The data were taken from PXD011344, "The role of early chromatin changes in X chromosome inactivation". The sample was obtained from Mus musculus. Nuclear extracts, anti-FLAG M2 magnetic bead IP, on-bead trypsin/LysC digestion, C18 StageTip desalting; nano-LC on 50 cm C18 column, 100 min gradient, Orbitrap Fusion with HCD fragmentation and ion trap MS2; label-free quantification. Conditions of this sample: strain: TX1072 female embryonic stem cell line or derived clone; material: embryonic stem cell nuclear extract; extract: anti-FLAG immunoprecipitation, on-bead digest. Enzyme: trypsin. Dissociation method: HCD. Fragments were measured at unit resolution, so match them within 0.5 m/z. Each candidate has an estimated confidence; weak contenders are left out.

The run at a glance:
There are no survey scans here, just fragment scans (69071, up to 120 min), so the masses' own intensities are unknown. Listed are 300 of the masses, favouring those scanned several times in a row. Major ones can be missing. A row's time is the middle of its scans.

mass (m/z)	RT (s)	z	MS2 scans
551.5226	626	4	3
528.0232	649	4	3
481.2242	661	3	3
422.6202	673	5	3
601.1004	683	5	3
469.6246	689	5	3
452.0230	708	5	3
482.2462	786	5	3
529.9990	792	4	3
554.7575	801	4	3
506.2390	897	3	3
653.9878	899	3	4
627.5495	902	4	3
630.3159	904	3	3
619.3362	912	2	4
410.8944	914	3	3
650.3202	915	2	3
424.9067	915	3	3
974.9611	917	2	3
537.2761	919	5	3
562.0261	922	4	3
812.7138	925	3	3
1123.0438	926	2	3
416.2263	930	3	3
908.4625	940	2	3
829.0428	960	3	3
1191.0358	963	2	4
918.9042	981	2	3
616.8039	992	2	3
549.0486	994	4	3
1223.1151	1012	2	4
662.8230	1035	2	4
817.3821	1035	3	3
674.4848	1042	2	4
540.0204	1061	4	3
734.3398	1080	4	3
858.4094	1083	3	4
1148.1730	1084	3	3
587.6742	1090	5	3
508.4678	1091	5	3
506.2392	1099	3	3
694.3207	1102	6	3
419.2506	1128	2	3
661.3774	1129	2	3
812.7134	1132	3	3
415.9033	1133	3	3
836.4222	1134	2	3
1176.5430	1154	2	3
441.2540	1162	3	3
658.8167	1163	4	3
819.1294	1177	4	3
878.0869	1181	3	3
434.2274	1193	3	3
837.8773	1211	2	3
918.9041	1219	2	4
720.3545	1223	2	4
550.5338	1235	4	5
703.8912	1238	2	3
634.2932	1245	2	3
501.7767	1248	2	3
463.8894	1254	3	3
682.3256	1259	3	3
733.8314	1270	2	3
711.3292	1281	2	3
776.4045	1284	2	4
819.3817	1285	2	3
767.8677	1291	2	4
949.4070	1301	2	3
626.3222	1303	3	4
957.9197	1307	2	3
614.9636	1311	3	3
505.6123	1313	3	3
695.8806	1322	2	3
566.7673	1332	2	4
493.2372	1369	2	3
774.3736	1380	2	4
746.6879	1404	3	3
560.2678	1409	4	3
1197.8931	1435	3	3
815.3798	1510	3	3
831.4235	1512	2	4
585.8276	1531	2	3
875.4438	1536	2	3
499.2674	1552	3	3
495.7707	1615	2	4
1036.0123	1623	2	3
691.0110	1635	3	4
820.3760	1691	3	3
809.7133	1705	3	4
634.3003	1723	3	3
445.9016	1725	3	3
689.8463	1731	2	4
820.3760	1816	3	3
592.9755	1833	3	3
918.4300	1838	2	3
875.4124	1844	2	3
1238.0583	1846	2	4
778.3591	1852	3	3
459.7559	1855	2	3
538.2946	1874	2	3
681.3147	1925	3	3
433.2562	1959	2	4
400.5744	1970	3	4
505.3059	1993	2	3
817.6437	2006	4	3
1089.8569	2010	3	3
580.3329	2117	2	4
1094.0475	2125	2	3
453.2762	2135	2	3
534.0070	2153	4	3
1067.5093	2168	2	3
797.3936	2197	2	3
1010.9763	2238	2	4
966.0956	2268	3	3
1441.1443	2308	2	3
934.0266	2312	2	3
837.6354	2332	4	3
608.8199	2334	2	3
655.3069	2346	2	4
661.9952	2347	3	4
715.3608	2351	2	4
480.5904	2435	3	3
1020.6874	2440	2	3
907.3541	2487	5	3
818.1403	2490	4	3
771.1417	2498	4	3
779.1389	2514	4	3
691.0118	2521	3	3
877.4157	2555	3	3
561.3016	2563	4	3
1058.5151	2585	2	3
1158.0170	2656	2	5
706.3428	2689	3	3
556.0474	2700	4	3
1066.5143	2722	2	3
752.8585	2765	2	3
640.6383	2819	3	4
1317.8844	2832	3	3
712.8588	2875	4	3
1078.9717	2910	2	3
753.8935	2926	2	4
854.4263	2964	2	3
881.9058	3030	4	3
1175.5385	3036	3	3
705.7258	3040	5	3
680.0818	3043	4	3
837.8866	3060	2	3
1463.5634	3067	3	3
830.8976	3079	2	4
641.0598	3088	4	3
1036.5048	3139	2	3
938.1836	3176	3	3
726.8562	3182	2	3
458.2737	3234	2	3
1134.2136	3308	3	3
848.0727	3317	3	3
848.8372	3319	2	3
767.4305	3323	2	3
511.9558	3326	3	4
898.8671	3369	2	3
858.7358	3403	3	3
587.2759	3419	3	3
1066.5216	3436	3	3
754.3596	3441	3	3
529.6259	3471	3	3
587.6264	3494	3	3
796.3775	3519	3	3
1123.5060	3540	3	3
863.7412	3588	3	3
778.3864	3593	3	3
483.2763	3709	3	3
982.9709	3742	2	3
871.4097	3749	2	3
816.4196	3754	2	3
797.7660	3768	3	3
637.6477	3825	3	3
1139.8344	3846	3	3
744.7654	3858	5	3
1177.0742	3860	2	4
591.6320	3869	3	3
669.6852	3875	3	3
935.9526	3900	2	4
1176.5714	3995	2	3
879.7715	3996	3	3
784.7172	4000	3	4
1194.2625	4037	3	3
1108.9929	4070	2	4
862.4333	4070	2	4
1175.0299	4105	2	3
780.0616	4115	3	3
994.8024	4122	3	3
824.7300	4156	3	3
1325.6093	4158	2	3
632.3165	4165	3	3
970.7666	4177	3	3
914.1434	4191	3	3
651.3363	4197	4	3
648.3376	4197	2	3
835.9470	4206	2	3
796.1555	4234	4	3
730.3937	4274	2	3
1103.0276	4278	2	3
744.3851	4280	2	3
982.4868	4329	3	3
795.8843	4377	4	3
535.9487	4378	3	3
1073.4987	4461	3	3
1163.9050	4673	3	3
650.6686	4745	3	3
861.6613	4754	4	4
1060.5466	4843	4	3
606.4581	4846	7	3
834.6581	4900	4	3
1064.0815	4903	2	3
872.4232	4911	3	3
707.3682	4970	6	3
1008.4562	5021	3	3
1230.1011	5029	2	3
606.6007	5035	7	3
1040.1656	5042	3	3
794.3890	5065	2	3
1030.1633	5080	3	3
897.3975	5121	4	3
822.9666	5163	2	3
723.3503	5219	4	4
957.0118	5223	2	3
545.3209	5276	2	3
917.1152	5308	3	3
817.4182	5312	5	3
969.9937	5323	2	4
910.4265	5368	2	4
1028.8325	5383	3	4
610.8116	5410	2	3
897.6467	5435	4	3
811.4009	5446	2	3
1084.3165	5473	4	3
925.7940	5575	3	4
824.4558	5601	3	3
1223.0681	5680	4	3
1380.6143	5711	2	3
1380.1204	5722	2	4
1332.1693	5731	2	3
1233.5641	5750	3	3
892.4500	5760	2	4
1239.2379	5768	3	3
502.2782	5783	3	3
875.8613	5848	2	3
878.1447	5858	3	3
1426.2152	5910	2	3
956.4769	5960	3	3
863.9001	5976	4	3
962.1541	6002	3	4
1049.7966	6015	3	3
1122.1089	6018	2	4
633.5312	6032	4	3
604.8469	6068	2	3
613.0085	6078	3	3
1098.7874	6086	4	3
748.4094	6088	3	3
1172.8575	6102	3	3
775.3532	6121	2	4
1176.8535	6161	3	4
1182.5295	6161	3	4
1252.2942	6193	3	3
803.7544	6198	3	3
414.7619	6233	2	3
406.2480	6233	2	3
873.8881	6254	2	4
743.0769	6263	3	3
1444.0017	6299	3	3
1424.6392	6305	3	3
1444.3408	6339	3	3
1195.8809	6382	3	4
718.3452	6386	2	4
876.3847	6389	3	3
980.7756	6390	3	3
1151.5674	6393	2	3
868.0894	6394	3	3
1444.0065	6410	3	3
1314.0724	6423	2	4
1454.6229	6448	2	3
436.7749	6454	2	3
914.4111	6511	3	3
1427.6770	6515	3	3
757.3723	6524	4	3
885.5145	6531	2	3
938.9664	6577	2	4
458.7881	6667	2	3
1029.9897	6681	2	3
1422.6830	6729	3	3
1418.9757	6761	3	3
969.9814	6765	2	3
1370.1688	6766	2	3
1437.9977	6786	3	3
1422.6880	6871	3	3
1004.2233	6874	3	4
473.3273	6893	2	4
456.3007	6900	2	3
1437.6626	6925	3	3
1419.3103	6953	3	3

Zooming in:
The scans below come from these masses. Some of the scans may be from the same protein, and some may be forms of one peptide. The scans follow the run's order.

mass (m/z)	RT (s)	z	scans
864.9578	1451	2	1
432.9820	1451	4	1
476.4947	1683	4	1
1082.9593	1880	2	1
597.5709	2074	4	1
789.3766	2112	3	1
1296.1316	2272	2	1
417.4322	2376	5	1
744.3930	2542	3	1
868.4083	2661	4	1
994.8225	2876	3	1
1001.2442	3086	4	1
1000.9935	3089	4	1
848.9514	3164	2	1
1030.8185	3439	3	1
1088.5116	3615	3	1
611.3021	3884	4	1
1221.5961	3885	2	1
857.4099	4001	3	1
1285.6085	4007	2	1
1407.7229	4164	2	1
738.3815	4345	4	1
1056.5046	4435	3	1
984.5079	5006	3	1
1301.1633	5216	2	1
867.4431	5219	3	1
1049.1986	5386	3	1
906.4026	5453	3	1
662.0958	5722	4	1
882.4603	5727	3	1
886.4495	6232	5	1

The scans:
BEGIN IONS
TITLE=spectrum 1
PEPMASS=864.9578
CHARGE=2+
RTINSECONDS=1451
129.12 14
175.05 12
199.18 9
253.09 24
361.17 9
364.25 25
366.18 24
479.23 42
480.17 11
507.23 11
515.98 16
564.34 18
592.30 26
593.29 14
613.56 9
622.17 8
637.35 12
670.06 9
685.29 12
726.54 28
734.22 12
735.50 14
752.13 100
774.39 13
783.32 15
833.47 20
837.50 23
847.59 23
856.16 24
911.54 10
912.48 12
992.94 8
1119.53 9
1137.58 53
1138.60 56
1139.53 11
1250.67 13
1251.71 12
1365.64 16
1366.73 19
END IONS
Call: LIHDLPEHHFETLK [99%]
From: Rho GTPase-activating protein 21 (Arhgap21, Q6DFV3)
Assigned peaks: 129.12 is y1-H2O, 199.18 is a2, 361.17 is y3, 364.25 is b3, 479.23 is b4, 480.17 is b4 M+1, 564.34 is a5, 592.30 is b5, 637.35 is y5, 735.50 is b12^2+, 752.13 is y12^2+, 774.39 is y6, 856.16 is parent-H2O^2+, 911.54 is y7, 1119.53 is y9-H2O, 1137.58 is y9, 1250.67 is y10, 1251.71 is y10 M+1, 1365.64 is y11

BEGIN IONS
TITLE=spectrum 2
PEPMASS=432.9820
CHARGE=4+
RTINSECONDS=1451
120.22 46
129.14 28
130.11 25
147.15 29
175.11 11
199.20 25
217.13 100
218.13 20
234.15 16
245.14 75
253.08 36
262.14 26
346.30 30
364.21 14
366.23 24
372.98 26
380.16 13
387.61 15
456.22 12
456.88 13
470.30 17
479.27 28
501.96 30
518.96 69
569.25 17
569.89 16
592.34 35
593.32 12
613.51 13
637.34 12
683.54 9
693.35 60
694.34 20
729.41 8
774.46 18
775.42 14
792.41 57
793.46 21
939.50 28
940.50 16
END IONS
The same neutral mass as scan 1, in a different charge state and at about the same time. The peaks in common include that scan's b3, b4, b5, y5 and y6.
Call: LIHDLPEHHFETLK [99%]
From: Rho GTPase-activating protein 21 (Arhgap21, Q6DFV3)
Assigned peaks: 120.22 is immonium F, 129.14 is y1-H2O, 147.15 is y1, 199.20 is a2, 346.30 is b3-H2O, 364.21 is b3, 380.16 is y9^3+, 456.22 is y7^2+ or y11^3+, 479.27 is b4, 501.96 is y12^3+, 569.25 is y9^2+, 592.34 is b5, 593.32 is b5 M+1, 637.34 is y5, 683.54 is y11^2+, 774.46 is y6

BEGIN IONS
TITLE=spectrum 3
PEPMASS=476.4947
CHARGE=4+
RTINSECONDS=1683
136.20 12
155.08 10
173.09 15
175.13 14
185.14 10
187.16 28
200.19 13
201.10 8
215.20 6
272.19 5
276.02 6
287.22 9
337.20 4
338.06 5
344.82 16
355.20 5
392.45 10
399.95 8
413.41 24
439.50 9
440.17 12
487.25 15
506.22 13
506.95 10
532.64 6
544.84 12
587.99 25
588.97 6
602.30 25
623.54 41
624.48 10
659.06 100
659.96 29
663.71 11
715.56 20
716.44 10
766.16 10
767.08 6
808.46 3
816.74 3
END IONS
Call: EAATTIAAYWHGTQARR [99%]
From: Unconventional myosin-Ib (Myo1b, P46735)
Assigned peaks: 136.20 is immonium Y, 173.09 is a2, 175.13 is y1, 272.19 is b3, 338.06 is y8^3+, 344.82 is y6^2+, 355.20 is b4-H2O, 392.45 is y9^3+, 413.41 is y7^2+, 506.22 is y8^2+, 544.84 is y14^3+, 587.99 is y9^2+, 623.54 is y10^2+, 659.06 is y11^2+, 715.56 is y12^2+, 766.16 is y13^2+, 808.46 is y7-NH3, 816.74 is y14^2+

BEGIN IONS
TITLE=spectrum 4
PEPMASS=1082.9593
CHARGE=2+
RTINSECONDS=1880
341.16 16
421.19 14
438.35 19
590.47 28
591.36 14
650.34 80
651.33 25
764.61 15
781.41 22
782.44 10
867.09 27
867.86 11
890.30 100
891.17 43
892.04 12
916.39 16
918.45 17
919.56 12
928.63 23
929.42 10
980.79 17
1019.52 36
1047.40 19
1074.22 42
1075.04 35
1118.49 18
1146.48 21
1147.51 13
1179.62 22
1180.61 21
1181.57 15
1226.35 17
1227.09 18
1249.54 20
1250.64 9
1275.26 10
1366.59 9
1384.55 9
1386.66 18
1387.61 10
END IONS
Call: TSEDNMTHMVTHMPDQYK [99%]
From: Rho GTPase-activating protein 21 (Arhgap21, Q6DFV3)
Assigned peaks: 421.19 is y3-NH3, 438.35 is y3, 650.34 is y5, 651.33 is y5 M+1, 781.41 is y6, 782.44 is y6 M+1, 867.09 is y14^2+, 916.39 is b8, 918.45 is y7, 919.56 is y7 M+1, 928.63 is b16^2+, 1019.52 is y8, 1047.40 is b9, 1074.22 is parent-H2O^2+, 1118.49 is y9, 1146.48 is b10, 1147.51 is b10 M+1, 1249.54 is y10, 1250.64 is y10 M+1, 1366.59 is b12-H2O, 1384.55 is b12, 1386.66 is y11, 1387.61 is y11 M+1

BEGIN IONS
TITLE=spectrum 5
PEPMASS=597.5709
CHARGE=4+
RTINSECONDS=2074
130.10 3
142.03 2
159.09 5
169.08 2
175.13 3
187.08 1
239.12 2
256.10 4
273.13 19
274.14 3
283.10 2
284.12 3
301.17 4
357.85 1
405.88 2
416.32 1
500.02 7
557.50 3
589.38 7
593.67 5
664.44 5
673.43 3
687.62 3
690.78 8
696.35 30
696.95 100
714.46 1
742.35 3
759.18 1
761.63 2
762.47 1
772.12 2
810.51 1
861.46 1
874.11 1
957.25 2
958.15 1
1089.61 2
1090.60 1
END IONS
Call: NWPSRPYLFLDSTHKELKR [99%]
From: Unconventional myosin-Ib (Myo1b, P46735)
Assigned peaks: 159.09 is immonium W, 175.13 is y1, 273.13 is a2 or y4^2+, 284.12 is b2-NH3, 301.17 is b2, 405.88 is y6^2+, 500.02 is y8^2+, 557.50 is y9^2+, 673.43 is y5, 687.62 is y11^2+, 690.78 is y17-H2O^3+ or y17-NH3^3+

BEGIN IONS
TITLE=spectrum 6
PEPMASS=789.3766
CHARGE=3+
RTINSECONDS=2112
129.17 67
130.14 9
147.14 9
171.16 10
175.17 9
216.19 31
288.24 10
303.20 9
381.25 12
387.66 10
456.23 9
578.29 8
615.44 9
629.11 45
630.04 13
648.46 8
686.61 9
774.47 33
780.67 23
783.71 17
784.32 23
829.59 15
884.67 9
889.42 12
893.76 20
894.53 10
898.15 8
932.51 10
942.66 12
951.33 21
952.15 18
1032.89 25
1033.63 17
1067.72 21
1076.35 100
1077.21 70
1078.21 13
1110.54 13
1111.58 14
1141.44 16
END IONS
Call: SKSYDEGLDDYREDAKLSFK [90%]
From: Rho GTPase-activating protein 21 (Arhgap21, Q6DFV3)
Assigned peaks: 129.17 is y1-H2O, 147.14 is y1, 216.19 is b2, 303.20 is b3, 381.25 is y3, 629.11 is y10^2+, 686.61 is y11^2+, 783.71 is parent-H2O^3+, 884.67 is y15-H2O^2+, 893.76 is y15^2+, 951.33 is y16^2+, 1032.89 is y17^2+, 1076.35 is y18^2+, 1110.54 is b10 or b19^2+

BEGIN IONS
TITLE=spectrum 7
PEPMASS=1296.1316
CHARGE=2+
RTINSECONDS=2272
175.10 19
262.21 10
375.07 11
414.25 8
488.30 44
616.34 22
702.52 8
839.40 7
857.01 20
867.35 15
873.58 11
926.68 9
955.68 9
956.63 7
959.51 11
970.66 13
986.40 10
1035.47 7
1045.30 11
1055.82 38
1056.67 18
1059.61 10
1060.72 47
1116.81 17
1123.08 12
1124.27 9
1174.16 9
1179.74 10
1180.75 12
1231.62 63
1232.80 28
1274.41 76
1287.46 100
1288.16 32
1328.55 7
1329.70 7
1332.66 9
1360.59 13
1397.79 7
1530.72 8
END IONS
Call: TIQESSNLNEEDTGVTNRDLISR [90%]
From: Rho GTPase-activating protein 21 (Arhgap21, Q6DFV3)
Assigned peaks: 175.10 is y1, 262.21 is y2, 375.07 is y3, 488.30 is y4, 616.34 is y11^2+, 873.58 is y7 or b8, 959.51 is a9, 970.66 is b9-NH3, 1060.72 is y19^2+, 1231.62 is y11, 1232.80 is y11 M+1, 1287.46 is parent-H2O^2+, 1328.55 is y12-H2O, 1329.70 is y12-NH3, 1332.66 is a12, 1360.59 is b12

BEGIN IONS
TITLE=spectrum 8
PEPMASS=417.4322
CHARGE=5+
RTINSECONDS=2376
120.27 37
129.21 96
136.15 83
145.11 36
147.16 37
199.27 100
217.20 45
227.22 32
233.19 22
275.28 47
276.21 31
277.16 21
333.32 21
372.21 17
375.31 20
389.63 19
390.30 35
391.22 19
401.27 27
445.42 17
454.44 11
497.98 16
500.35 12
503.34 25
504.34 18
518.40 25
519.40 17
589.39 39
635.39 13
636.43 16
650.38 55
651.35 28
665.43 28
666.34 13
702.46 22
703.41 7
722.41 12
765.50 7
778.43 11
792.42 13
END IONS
Call: LIYEEKLEASELFKDKK [99%]
From: Unconventional myosin-Ib (Myo1b, P46735)
Assigned peaks: 120.27 is immonium F, 129.21 is y1-H2O, 136.15 is immonium Y, 147.16 is y1, 199.27 is a2, 227.22 is b2, 275.28 is y2, 333.32 is y5^2+, 372.21 is b3-H2O or y3-H2O, 390.30 is y3 or b3, 445.42 is b7^2+, 454.44 is y7^2+, 497.98 is y8^2+, 500.35 is y4-H2O, 518.40 is y4, 665.43 is y5, 666.34 is y5 M+1, 778.43 is y6

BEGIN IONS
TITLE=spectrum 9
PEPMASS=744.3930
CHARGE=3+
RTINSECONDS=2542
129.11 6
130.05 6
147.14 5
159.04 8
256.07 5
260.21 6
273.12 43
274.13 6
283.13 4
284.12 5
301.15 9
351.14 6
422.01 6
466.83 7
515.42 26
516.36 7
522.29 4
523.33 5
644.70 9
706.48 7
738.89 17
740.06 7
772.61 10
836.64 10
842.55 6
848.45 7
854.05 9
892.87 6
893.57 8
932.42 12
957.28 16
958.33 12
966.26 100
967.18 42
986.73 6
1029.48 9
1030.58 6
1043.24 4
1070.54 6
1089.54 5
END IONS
Call: NWPSRPYLFLDSTHKELK [90%]
From: Unconventional myosin-Ib (Myo1b, P46735)
Assigned peaks: 129.11 is y1-H2O, 130.05 is y1-NH3, 147.14 is y1, 159.04 is immonium W, 260.21 is y2, 273.12 is a2, 283.13 is b2-H2O, 284.12 is b2-NH3, 301.15 is b2, 644.70 is y16^3+, 706.48 is y17^3+, 842.55 is y7, 957.28 is y8 or y16-H2O^2+, 966.26 is y16^2+, 986.73 is b16^2+, 1043.24 is b17^2+, 1070.54 is y9

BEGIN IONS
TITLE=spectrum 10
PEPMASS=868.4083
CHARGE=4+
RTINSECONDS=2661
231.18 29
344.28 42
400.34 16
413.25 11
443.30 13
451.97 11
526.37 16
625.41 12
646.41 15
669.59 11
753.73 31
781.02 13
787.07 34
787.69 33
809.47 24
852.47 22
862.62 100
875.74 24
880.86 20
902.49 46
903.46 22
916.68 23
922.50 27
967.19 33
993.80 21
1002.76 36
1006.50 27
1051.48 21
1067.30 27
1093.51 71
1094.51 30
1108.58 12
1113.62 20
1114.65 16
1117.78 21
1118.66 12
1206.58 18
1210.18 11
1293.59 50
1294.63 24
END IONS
Call: TRSWDYIEGQTEATATVNSESQIPDSNGERK as its M+1 isotope [90%]
From: Rho GTPase-activating protein 21 (Arhgap21, Q6DFV3)
Assigned peaks: 451.97 is y8^2+, 526.37 is b8^2+, 646.41 is b5, 669.59 is b11^2+, 781.02 is y14^2+, 809.47 is b6, 880.86 is y16^2+, 902.49 is y8, 903.46 is y8 M+1, 916.68 is y17^2+, 922.50 is b7, 967.19 is y18^2+, 1002.76 is y19^2+, 1051.48 is b8, 1067.30 is y20^2+, 1108.58 is b9, 1117.78 is y21^2+, 1210.18 is y23^2+

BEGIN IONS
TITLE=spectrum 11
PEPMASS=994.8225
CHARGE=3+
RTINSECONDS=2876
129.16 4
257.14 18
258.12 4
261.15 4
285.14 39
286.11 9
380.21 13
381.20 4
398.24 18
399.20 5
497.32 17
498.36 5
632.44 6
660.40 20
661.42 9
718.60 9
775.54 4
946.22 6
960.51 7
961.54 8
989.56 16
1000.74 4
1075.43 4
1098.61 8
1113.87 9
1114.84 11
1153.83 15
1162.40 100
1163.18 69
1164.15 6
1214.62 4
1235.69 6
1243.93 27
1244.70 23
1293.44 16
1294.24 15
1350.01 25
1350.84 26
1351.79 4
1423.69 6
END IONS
Call: HFIVYPPESAIQFSYKDEENGNRGGK [90%]
From: Rho GTPase-activating protein 21 (Arhgap21, Q6DFV3)
Assigned peaks: 129.16 is y1-H2O, 257.14 is a2, 261.15 is y3, 285.14 is b2, 380.21 is b3-H2O, 381.20 is b3-H2O M+1, 398.24 is b3, 497.32 is b4, 498.36 is b4 M+1, 660.40 is b5, 661.42 is b5 M+1, 960.51 is y9, 1000.74 is y18^2+, 1075.43 is y10, 1113.87 is y20^2+, 1162.40 is y21^2+, 1243.93 is y22^2+, 1293.44 is y23^2+, 1350.01 is y24^2+

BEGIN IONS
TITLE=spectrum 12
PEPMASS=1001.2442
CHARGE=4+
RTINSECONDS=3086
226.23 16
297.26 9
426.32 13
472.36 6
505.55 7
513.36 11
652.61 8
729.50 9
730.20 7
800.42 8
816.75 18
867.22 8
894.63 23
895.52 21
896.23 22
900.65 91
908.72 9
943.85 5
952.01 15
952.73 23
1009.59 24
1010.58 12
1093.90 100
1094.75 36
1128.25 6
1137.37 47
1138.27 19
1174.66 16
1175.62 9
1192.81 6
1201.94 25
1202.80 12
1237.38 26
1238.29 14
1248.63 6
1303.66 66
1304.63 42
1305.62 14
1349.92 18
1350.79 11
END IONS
Call: TSASDLSRGEGLEPQAESPSVLGTPISTHSPPSQQPEAR as its M+1 isotope [90%]
From: Rho GTPase-activating protein 21 (Arhgap21, Q6DFV3)
Assigned peaks: 472.36 is y4, 505.55 is y9^2+, 652.61 is b13^2+, 729.50 is y21^3+, 800.42 is b8-H2O or b16^2+, 816.75 is y15^2+, 867.22 is y16^2+, 908.72 is b18^2+, 952.01 is y18^2+, 1009.59 is y9, 1010.58 is y9 M+1, 1093.90 is y21^2+, 1128.25 is y22-H2O^2+, 1137.37 is y22^2+, 1174.66 is b12, 1175.62 is b12 M+1, 1192.81 is y23-H2O^2+, 1201.94 is y23^2+, 1237.38 is y24^2+, 1303.66 is b13, 1304.63 is b13 M+1, 1349.92 is y26^2+

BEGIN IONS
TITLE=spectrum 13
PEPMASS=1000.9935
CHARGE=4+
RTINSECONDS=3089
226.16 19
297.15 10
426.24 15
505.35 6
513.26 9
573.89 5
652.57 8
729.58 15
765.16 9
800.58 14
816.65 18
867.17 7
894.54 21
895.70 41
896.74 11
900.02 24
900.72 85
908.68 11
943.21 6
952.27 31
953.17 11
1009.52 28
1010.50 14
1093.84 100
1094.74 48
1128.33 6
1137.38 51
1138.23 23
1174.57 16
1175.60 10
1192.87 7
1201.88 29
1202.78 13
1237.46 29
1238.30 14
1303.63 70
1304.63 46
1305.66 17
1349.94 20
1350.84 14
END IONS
Call: TSASDLSRGEGLEPQAESPSVLGTPISTHSPPSQQPEAR [90%]
From: Rho GTPase-activating protein 21 (Arhgap21, Q6DFV3)
Assigned peaks: 505.35 is y9^2+, 652.57 is b13^2+, 729.58 is y21^3+, 765.16 is b15^2+, 800.58 is b16^2+, 816.65 is y15^2+, 867.17 is y16^2+, 895.70 is y17^2+, 908.68 is b18^2+, 952.27 is y18^2+, 1009.52 is y9, 1010.50 is y9 M+1, 1093.84 is y21^2+, 1128.33 is y22-H2O^2+, 1137.38 is y22^2+, 1174.57 is b12, 1175.60 is b12 M+1, 1192.87 is y23-H2O^2+, 1201.88 is y23^2+, 1237.46 is y24^2+, 1303.63 is b13, 1304.63 is b13 M+1, 1349.94 is y26^2+

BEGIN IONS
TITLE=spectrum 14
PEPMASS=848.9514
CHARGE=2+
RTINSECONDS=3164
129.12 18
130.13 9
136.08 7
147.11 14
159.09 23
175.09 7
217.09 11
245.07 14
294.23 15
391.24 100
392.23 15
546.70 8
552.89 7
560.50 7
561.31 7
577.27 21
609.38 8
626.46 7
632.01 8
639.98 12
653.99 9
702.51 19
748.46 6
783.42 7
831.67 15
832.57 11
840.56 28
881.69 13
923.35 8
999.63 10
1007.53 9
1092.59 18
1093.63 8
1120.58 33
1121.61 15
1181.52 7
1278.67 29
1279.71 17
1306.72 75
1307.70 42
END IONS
Call: RFKEANNFLWPFK [99%]
From: Large ribosomal subunit protein uL30 (Rpl7, P14148)
Assigned peaks: 129.12 is a1 or y1-H2O, 147.11 is y1, 159.09 is immonium W, 294.23 is y2, 391.24 is y3, 392.23 is y3 M+1, 561.31 is b4, 577.27 is y4, 653.99 is b10^2+, 702.51 is b11^2+, 1007.53 is b8, 1092.59 is a9, 1120.58 is b9, 1121.61 is b9 M+1, 1278.67 is a10, 1306.72 is b10, 1307.70 is b10 M+1

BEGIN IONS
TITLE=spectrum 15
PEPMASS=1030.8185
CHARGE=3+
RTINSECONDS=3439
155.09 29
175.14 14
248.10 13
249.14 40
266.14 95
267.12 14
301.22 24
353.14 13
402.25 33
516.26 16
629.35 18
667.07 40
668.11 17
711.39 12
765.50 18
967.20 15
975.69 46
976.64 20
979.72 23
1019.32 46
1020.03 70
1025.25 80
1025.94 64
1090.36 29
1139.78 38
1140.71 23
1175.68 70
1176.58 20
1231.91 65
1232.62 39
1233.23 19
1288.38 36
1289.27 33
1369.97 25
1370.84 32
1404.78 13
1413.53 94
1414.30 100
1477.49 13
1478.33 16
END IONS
Call: HQSYILAVNDQETGSDTTCWLPNDARR [90%]
From: Rho GTPase-activating protein 21 (Arhgap21, Q6DFV3)
Assigned peaks: 175.14 is y1, 248.10 is b2-H2O, 249.14 is b2-NH3, 266.14 is b2, 353.14 is b3, 402.25 is y3, 516.26 is b4, 629.35 is b5, 667.07 is y11^2+, 711.39 is y6-NH3, 975.69 is y17^2+, 1025.25 is parent-H2O^3+, 1090.36 is y19^2+, 1139.78 is y20^2+, 1231.91 is y22^2+ or y10, 1288.38 is y23^2+, 1369.97 is y24^2+, 1413.53 is y25^2+, 1477.49 is y26^2+

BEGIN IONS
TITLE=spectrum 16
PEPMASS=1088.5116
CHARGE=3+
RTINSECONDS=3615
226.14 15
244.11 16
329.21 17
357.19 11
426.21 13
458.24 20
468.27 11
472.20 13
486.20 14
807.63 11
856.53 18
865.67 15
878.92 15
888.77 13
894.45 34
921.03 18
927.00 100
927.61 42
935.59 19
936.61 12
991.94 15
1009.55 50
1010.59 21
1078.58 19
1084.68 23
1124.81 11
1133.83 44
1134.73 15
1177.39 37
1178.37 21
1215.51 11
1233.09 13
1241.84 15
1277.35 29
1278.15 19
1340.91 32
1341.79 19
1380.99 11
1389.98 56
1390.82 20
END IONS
Call: GEGLEPQAESPSVLGTPISTHS(ph)PPSQQPEAR [95%]
From: Rho GTPase-activating protein 21 (Arhgap21, Q6DFV3)
Assigned peaks: 226.14 is b3-H2O, 244.11 is b3, 329.21 is a4, 357.19 is b4, 458.24 is a5, 468.27 is b5-H2O, 472.20 is y4, 486.20 is b5, 807.63 is y15-H3PO4^2+, 856.53 is y15^2+, 927.00 is y26^3+, 935.59 is y17^2+, 991.94 is y18^2+, 1009.55 is y9, 1010.59 is y9 M+1, 1078.58 is y10-H3PO4 or b11-NH3, 1133.83 is y21^2+, 1177.39 is y22^2+, 1215.51 is y11-H3PO4, 1241.84 is y23^2+, 1277.35 is y24^2+, 1340.91 is y26-H3PO4^2+ or y25^2+, 1389.98 is y26^2+

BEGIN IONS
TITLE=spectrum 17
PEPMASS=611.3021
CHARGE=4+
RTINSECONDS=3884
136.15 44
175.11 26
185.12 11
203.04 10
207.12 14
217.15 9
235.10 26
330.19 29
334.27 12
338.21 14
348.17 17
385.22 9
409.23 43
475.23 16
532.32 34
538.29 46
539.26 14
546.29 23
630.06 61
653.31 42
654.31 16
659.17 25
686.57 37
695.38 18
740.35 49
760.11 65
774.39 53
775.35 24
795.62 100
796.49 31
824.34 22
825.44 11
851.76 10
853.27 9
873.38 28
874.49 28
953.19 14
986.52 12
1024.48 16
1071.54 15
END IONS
Call: NRNFYELSPHIFALSDEAYR [99%]
From: Unconventional myosin-Ib (Myo1b, P46735)
Assigned peaks: 136.15 is immonium Y, 175.11 is y1, 338.21 is y2, 348.17 is b5^2+, 385.22 is b3, 409.23 is y3, 532.32 is b4, 538.29 is y4, 539.26 is y4 M+1, 630.06 is b10^2+, 653.31 is y5, 654.31 is y5 M+1, 686.57 is b11^2+, 695.38 is b5, 740.35 is y6, 760.11 is b12^2+, 795.62 is b13^2+, 824.34 is b6, 825.44 is b6 M+1, 851.76 is b14^2+, 853.27 is y7, 874.49 is y15^2+, 953.19 is b16^2+, 1024.48 is b8, 1071.54 is y9

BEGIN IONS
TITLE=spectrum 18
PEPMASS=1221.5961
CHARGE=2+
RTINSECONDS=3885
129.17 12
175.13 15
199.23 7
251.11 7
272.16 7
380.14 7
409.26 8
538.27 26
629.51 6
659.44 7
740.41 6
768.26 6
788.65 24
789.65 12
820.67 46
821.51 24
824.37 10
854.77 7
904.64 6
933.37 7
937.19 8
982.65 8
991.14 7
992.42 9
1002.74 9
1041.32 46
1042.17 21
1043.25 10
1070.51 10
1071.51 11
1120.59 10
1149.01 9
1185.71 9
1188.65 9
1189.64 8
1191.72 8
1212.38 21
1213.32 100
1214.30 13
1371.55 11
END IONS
The same neutral mass as scan 17, at another charge and at about the same time. Recurring here: that scan's b6, y1, y3, y4, y6 and y9.
Call: NRNFYELSPHIFALSDEAYR [90%]
From: Unconventional myosin-Ib (Myo1b, P46735)
Assigned peaks: 175.13 is y1, 409.26 is y3, 538.27 is y4, 740.41 is y6, 824.37 is b6, 1071.51 is y9, 1212.38 is parent-H2O^2+, 1371.55 is b11

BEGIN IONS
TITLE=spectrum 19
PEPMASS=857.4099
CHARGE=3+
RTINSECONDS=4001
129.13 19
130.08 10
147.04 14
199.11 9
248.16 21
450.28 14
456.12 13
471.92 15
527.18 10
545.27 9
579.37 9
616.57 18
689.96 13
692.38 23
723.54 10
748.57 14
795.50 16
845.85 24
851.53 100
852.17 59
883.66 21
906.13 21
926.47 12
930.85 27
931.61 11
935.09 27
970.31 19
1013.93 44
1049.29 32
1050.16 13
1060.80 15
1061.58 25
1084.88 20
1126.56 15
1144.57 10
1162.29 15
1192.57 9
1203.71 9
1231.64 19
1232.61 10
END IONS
Call: EGSEAASKGDFLFSSDHLIEMATK [99%]
From: Unconventional myosin-Ib (Myo1b, P46735)
Assigned peaks: 129.13 is y1-H2O, 147.04 is y1, 248.16 is y2, 450.28 is y4, 456.12 is b5-H2O, 471.92 is y8^2+, 527.18 is b6-H2O, 545.27 is b6, 579.37 is y5, 616.57 is y11^2+, 689.96 is y12^2+, 692.38 is y6, 723.54 is y20^3+, 748.57 is b15-H2O^2+, 795.50 is y22^3+, 851.53 is parent-H2O^3+, 883.66 is b17^2+, 906.13 is y16^2+, 970.31 is y17^2+, 1013.93 is y18^2+, 1049.29 is y19^2+, 1084.88 is y20^2+, 1126.56 is b21^2+ or y10-H2O, 1144.57 is y10, 1162.29 is b22^2+, 1192.57 is b12 or y22^2+, 1203.71 is b23-H2O^2+, 1231.64 is y11, 1232.61 is y11 M+1

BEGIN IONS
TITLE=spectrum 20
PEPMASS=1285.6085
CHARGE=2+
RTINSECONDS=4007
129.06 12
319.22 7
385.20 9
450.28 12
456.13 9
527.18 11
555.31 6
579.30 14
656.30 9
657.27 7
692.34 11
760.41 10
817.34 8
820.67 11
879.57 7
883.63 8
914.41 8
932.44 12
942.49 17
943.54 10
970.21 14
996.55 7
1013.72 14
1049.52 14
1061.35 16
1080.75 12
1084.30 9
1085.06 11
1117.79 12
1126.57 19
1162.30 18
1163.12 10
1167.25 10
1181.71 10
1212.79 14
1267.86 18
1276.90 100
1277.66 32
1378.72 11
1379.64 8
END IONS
Same neutral mass as scan 19, at another charge and at about the same time. Recurring here: scan 19's b17^2+, b22^2+, y4, y5, y6, y17^2+, y18^2+ and y19^2+.
Call: EGSEAASKGDFLFSSDHLIEMATK [99%]
From: Unconventional myosin-Ib (Myo1b, P46735)
Assigned peaks: 129.06 is y1-H2O, 319.22 is y3, 385.20 is b4-H2O, 450.28 is y4, 456.13 is b5-H2O, 527.18 is b6-H2O, 579.30 is y5, 692.34 is y6, 760.41 is b8, 817.34 is b9, 883.63 is b17^2+, 914.41 is b10-H2O, 932.44 is b10, 942.49 is y8, 943.54 is y8 M+1, 970.21 is y17^2+, 996.55 is b19^2+, 1013.72 is y18^2+, 1049.52 is y19^2+, 1061.35 is b11-H2O or b20^2+, 1126.57 is y10-H2O or b21^2+, 1162.30 is b22^2+, 1276.90 is parent-H2O^2+, 1378.72 is y12, 1379.64 is y12 M+1

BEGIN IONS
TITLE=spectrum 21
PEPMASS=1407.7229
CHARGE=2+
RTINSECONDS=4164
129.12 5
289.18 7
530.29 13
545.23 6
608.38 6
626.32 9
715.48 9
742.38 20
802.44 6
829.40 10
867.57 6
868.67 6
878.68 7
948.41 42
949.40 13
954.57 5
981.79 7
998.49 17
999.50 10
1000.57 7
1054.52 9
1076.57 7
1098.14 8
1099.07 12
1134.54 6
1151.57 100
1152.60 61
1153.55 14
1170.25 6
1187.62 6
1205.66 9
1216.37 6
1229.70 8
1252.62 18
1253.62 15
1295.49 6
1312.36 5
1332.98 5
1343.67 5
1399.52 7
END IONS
Call: VAATSTLASTSQSPLFTPPQSPDQINR [90%]
From: Rho GTPase-activating protein 21 (Arhgap21, Q6DFV3)
Assigned peaks: 289.18 is y2, 530.29 is y4, 626.32 is b7-H2O, 715.48 is b8, 742.38 is y6, 802.44 is b9, 829.40 is y7, 998.49 is y18-H2O^2+ or y18-NH3^2+, 1054.52 is y9, 1134.54 is y10-NH3, 1151.57 is y10, 1152.60 is y10 M+1, 1187.62 is b13-H2O, 1205.66 is b13, 1252.62 is y11, 1253.62 is y11 M+1

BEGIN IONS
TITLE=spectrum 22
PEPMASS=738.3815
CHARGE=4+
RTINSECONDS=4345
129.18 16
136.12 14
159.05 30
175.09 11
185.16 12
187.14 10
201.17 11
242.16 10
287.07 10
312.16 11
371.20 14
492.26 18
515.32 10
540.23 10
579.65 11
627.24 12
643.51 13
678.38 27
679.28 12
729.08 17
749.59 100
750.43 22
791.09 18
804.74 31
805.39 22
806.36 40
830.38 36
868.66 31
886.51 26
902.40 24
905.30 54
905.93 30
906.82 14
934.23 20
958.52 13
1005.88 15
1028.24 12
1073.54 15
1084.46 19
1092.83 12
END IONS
Call: NGDINLQEAEIQQPDVLDNKESVILR [90%]
From: Rho GTPase-activating protein 21 (Arhgap21, Q6DFV3)
Assigned peaks: 175.09 is y1, 287.07 is b3, 627.24 is b6, 643.51 is y11^2+, 749.59 is y13^2+, 868.66 is y15-H2O^2+, 934.23 is y16^2+, 958.52 is y8, 1073.54 is y9, 1084.46 is b10

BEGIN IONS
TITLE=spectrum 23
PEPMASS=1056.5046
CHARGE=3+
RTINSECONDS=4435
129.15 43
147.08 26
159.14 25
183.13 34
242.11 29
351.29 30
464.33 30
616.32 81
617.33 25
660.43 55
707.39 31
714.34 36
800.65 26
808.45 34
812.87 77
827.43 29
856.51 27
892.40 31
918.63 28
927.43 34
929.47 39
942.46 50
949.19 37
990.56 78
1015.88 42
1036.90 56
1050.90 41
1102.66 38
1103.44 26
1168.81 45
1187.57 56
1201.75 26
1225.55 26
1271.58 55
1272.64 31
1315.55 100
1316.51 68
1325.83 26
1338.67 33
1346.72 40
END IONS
Call: REQTTPSEEEQPISVNACLIDISYSETK [90%]
From: Rho GTPase-activating protein 21 (Arhgap21, Q6DFV3)
Assigned peaks: 129.15 is a1 or y1-H2O, 147.08 is y1, 464.33 is y4, 616.32 is b5, 617.33 is b5 M+1, 714.34 is y6, 827.43 is y7, 856.51 is b15^2+, 927.43 is y17^2+, 929.47 is b8, 942.46 is y8, 949.19 is b17^2+, 1050.90 is parent-H2O^3+, 1168.81 is y10, 1187.57 is b10, 1271.58 is y11, 1272.64 is y11 M+1, 1315.55 is b11, 1316.51 is b11 M+1

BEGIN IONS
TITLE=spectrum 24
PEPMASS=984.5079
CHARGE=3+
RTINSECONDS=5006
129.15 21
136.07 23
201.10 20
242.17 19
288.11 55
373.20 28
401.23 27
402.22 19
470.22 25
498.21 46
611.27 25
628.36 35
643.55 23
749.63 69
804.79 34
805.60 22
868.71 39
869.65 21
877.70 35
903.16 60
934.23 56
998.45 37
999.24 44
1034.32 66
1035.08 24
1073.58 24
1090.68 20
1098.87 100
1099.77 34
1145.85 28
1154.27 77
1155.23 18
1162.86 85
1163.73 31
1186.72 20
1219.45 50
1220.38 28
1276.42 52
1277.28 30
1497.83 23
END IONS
Against scan 22, the neutral mass is about 1.00 Da heavier. The peaks in common include that scan's y9, y11^2+, y13^2+ and y16^2+.
Call: N(deam)GDINLQEAEIQQPDVLDNKESVILR [85%] or NGDIN(deam)LQEAEIQQPDVLDNKESVILR [5%]
Localization is not certain.
From: Rho GTPase-activating protein 21 (Arhgap21, Q6DFV3)
Assigned peaks (best match): 201.10 is y3^2+ or b4^2+, 288.11 is b3, 373.20 is a4, 401.23 is b4 or y3, 498.21 is b5-NH3, 611.27 is b6-NH3, 628.36 is b6, 643.55 is y11^2+, 749.63 is y13^2+, 877.70 is y15^2+, 934.23 is y16^2+, 998.45 is y17^2+, 1034.32 is y18^2+, 1073.58 is y9, 1098.87 is y19^2+, 1162.86 is y20^2+, 1186.72 is y10, 1219.45 is y21^2+, 1276.42 is y22^2+ or b23^2+, 1497.83 is y13

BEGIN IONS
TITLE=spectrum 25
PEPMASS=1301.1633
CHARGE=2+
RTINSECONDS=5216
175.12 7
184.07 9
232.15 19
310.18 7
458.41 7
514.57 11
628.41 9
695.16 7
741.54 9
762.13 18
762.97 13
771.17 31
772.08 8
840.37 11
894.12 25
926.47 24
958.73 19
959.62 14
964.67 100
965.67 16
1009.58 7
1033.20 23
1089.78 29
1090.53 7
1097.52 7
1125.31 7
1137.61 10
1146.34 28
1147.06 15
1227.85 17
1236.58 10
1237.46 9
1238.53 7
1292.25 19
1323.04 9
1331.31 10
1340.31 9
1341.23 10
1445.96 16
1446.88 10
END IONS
Call: GERNFHVFYQLLSGASEELLYK as its M+1 isotope [85%]
From: Unconventional myosin-Ib (Myo1b, P46735)
Assigned peaks: 310.18 is y2, 741.54 is b6, 840.37 is b7, 1009.58 is y9, 1033.20 is b18^2+, 1089.78 is b19^2+, 1146.34 is b20^2+, 1227.85 is b21^2+

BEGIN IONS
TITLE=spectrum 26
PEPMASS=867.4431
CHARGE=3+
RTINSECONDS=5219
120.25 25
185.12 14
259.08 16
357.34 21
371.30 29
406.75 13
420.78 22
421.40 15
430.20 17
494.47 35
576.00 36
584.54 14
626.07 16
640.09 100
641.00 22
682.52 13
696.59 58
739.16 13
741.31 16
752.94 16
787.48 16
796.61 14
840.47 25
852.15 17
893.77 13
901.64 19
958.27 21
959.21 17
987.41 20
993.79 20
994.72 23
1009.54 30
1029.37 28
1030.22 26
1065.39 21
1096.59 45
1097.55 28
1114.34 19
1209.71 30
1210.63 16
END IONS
Call: GERNFHVFYQLLSGASEELLYK [90%]
From: Unconventional myosin-Ib (Myo1b, P46735)
Assigned peaks: 120.25 is immonium F, 371.30 is b6^2+, 420.78 is b7^2+, 494.47 is b8^2+, 576.00 is b9^2+, 640.09 is b10^2+, 696.59 is b11^2+, 741.31 is b6, 752.94 is b12^2+, 787.48 is b13-H2O^2+, 796.61 is b13^2+, 840.47 is b7, 987.41 is b8, 1009.54 is y9, 1096.59 is y10, 1097.55 is y10 M+1, 1209.71 is y11, 1210.63 is y11 M+1

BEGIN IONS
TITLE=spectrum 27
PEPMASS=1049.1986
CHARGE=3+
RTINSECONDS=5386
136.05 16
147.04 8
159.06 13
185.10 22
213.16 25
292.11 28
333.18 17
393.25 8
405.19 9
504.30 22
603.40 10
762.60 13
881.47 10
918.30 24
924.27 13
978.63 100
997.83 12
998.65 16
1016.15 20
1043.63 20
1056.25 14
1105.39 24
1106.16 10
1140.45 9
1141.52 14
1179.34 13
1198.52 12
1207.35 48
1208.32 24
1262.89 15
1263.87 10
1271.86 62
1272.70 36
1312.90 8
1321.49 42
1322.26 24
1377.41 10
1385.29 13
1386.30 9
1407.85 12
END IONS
Call: VLYQVEGFVDKNNDLLYRDLSQAMWK as its M+1 isotope [45%] or VLYQVEGFVDKN(deam)NDLLYRDLSQAMWK [15%] or VLYQVEGFVDKNN(deam)DLLYRDLSQAMWK [15%] or VLYQVEGFVDKNNDLLYRDLSQ(deam)AMWK [10%]
From: Unconventional myosin-Ib (Myo1b, P46735)
Assigned peaks (best match): 136.05 is immonium Y, 147.04 is y1, 159.06 is immonium W, 185.10 is a2, 213.16 is b2, 333.18 is y2, 504.30 is b4, 603.40 is b5, 762.60 is y12^2+, 881.47 is y22^3+, 978.63 is y8, 997.83 is y16^2+ or b17-NH3^2+, 1016.15 is y25^3+, 1105.39 is y18^2+, 1141.52 is b19^2+, 1207.35 is y20^2+, 1271.86 is y21^2+, 1321.49 is y22^2+, 1385.29 is y23^2+

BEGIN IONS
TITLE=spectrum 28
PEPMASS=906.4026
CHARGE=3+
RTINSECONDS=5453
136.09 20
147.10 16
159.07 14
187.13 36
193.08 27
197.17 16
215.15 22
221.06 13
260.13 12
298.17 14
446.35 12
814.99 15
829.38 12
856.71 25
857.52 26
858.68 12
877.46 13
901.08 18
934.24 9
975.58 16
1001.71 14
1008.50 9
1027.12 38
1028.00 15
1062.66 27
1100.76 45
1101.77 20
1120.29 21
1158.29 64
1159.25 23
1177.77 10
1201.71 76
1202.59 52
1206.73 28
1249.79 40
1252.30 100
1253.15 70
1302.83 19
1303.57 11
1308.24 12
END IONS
Call: LTTSDCECLFQAEDRDDM(ox)LS(-h2o)WIK [5%] or LTTSDCECLFQAEDRD(-h2o)DM(ox)LSWIK [5%] or LTTSDCECLFQAEDRDD(-h2o)M(ox)LSWIK [5%] or LTTSDCECLFQAED(-h2o)RDDM(ox)LSWIK [5%]
Localization is not certain.
From: Rho GTPase-activating protein 21 (Arhgap21, Q6DFV3), if the peptide is right
Assigned peaks (best match): 147.10 is y1, 159.07 is immonium W, 187.13 is a2, 197.17 is b2-H2O, 215.15 is b2, 260.13 is y2, 298.17 is b3-H2O, 446.35 is y3, 856.71 is b15^2+, 975.58 is y16-H2O^2+, 1100.76 is y18^2+, 1158.29 is y19^2+, 1201.71 is y20^2+, 1252.30 is y21^2+, 1302.83 is y22^2+

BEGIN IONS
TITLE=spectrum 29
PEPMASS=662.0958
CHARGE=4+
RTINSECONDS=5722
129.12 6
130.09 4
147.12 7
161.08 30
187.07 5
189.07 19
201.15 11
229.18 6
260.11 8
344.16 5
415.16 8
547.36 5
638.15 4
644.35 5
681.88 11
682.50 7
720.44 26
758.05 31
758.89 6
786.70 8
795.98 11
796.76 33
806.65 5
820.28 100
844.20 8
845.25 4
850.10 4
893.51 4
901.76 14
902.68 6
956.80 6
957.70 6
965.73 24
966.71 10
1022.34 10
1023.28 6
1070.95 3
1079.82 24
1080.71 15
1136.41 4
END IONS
Call: GMADIDIQDDKWRDLNVISSLLK [99%]
From: Rho GTPase-activating protein 21 (Arhgap21, Q6DFV3)
Assigned peaks: 129.12 is y1-H2O, 147.12 is y1, 161.08 is a2, 187.07 is y3^2+, 189.07 is b2, 547.36 is y5, 644.35 is y16^3+, 681.88 is y17^3+, 720.44 is y18^3+, 758.05 is y19^3+, 786.70 is y13^2+, 795.98 is b21^3+ or y20^3+, 901.76 is y15^2+, 965.73 is y16^2+, 1022.34 is y17^2+, 1079.82 is y18^2+, 1136.41 is y19^2+

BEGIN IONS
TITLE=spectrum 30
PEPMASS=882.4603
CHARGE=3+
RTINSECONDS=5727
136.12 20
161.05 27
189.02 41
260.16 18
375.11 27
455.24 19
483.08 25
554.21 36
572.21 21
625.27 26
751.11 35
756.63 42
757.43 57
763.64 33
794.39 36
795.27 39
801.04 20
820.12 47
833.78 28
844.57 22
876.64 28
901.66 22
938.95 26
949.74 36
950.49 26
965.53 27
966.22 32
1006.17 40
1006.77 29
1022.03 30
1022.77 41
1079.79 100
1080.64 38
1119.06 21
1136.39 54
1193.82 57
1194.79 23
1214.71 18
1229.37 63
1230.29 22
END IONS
The same neutral mass as scan 29, at another charge and at about the same time. Recurring here: scan 29's b2, y15^2+, y16^2+, y17^2+, y18^2+ and y19^2+.
Call: GMADIDIQDDKWRDLNVISSLLK [90%]
From: Rho GTPase-activating protein 21 (Arhgap21, Q6DFV3)
Assigned peaks: 161.05 is a2, 189.02 is b2, 260.16 is y2 or b3, 375.11 is b4, 554.21 is b14^3+, 820.12 is y21^3+, 833.78 is b22^3+, 876.64 is parent-H2O^3+, 901.66 is y15^2+, 965.53 is y16^2+, 1022.03 is y17^2+, 1079.79 is y18^2+, 1136.39 is y19^2+, 1193.82 is y20^2+ or b21^2+, 1229.37 is y21^2+

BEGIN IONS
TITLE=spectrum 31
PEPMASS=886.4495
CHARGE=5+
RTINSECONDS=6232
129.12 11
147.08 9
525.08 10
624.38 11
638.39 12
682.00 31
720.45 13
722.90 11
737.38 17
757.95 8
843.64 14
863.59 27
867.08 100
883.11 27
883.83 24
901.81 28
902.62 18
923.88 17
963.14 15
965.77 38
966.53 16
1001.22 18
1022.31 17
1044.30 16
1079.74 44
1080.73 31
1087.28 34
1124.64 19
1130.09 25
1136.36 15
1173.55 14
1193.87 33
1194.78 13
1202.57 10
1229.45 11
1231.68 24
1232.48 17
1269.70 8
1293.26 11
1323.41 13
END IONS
Against scan 30, this peptide measures about 1782.85 Da heavier. Recurring here: that scan's y15^2+, y16^2+ and y21^2+.
Call: VPGNNAAISSMQEELNKGMADIDIQDDKWRDLNVISSLLK [99%]
From: Rho GTPase-activating protein 21 (Arhgap21, Q6DFV3)
Assigned peaks: 129.12 is y1-H2O, 147.08 is y1, 624.38 is b7, 720.45 is b8-NH3, 737.38 is b8, 863.59 is y22^3+, 883.11 is parent-H2O^5+, 901.81 is y15^2+, 965.77 is y16^2+, 1001.22 is y26^3+, 1022.31 is b20^2+ or y17^2+, 1079.74 is b21^2+, 1087.28 is y28^3+, 1136.36 is b22^2+ or y19^2+, 1173.55 is y30^3+, 1193.87 is y20^2+ or b23^2+, 1202.57 is y31^3+, 1229.45 is y21^2+, 1231.68 is y32^3+, 1323.41 is y23^2+

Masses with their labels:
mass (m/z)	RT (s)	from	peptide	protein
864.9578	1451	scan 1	LIHDLPEHHFETLK	Arhgap21
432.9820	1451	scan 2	LIHDLPEHHFETLK	Arhgap21
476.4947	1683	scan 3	EAATTIAAYWHGTQARR	Myo1b
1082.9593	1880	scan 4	TSEDNMTHMVTHMPDQYK	Arhgap21
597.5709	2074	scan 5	NWPSRPYLFLDSTHKELKR	Myo1b
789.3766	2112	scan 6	SKSYDEGLDDYREDAKLSFK	Arhgap21
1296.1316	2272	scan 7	TIQESSNLNEEDTGVTNRDLISR	Arhgap21
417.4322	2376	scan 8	LIYEEKLEASELFKDKK	Myo1b
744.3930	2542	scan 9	NWPSRPYLFLDSTHKELK	Myo1b
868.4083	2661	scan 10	TRSWDYIEGQTEATATVNSESQIPDSNGERK as its M+1 isotope	Arhgap21
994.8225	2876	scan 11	HFIVYPPESAIQFSYKDEENGNRGGK	Arhgap21
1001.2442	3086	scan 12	TSASDLSRGEGLEPQAESPSVLGTPISTHSPPSQQPEAR as its M+1 isotope	Arhgap21
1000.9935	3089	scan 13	TSASDLSRGEGLEPQAESPSVLGTPISTHSPPSQQPEAR	Arhgap21
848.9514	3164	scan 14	RFKEANNFLWPFK	Rpl7
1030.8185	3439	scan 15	HQSYILAVNDQETGSDTTCWLPNDARR	Arhgap21
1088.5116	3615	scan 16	GEGLEPQAESPSVLGTPISTHS(ph)PPSQQPEAR	Arhgap21
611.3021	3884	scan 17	NRNFYELSPHIFALSDEAYR	Myo1b
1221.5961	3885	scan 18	NRNFYELSPHIFALSDEAYR	Myo1b
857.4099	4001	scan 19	EGSEAASKGDFLFSSDHLIEMATK	Myo1b
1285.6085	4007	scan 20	EGSEAASKGDFLFSSDHLIEMATK	Myo1b
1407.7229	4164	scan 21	VAATSTLASTSQSPLFTPPQSPDQINR	Arhgap21
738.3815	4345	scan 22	NGDINLQEAEIQQPDVLDNKESVILR	Arhgap21
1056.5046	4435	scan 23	REQTTPSEEEQPISVNACLIDISYSETK	Arhgap21
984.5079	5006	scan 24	N(deam)GDINLQEAEIQQPDVLDNKESVILR (site uncertain)	Arhgap21
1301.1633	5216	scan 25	GERNFHVFYQLLSGASEELLYK as its M+1 isotope	Myo1b
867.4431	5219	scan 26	GERNFHVFYQLLSGASEELLYK	Myo1b
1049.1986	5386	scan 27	VLYQVEGFVDKNNDLLYRDLSQAMWK as its M+1 isotope (modification uncertain)	Myo1b
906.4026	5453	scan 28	LTTSDCECLFQAEDRDDM(ox)LS(-h2o)WIK (only a guess)	Arhgap21, if the peptide is right
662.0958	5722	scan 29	GMADIDIQDDKWRDLNVISSLLK	Arhgap21
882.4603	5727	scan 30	GMADIDIQDDKWRDLNVISSLLK	Arhgap21
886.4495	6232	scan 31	VPGNNAAISSMQEELNKGMADIDIQDDKWRDLNVISSLLK	Arhgap21

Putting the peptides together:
- Scans 1, 2, 4, 6, 7, 10, 11, 12, 13, 15, 16, 21, 22, 23, 24, 29, 30 and 31: 14 peptides of Rho GTPase-activating protein 21 (Arhgap21, Q6DFV3). These scans cover residues 72-97, 488-518, 707-732, 747-773, 873-892, 971-998, 1028-1050, 1179-1218, 1256-1269, 1303-1320 and 1847-1912 of its 1945 residues. Scan 28 may belong here too.
- Scans 3, 5, 8, 9, 17, 18, 19, 20, 25, 26 and 27: 8 peptides of Unconventional myosin-Ib (Myo1b, P46735). These scans cover residues 74-93, 201-222, 519-544, 781-797, 869-887, 907-923 and 1024-1047 of its 1107 residues.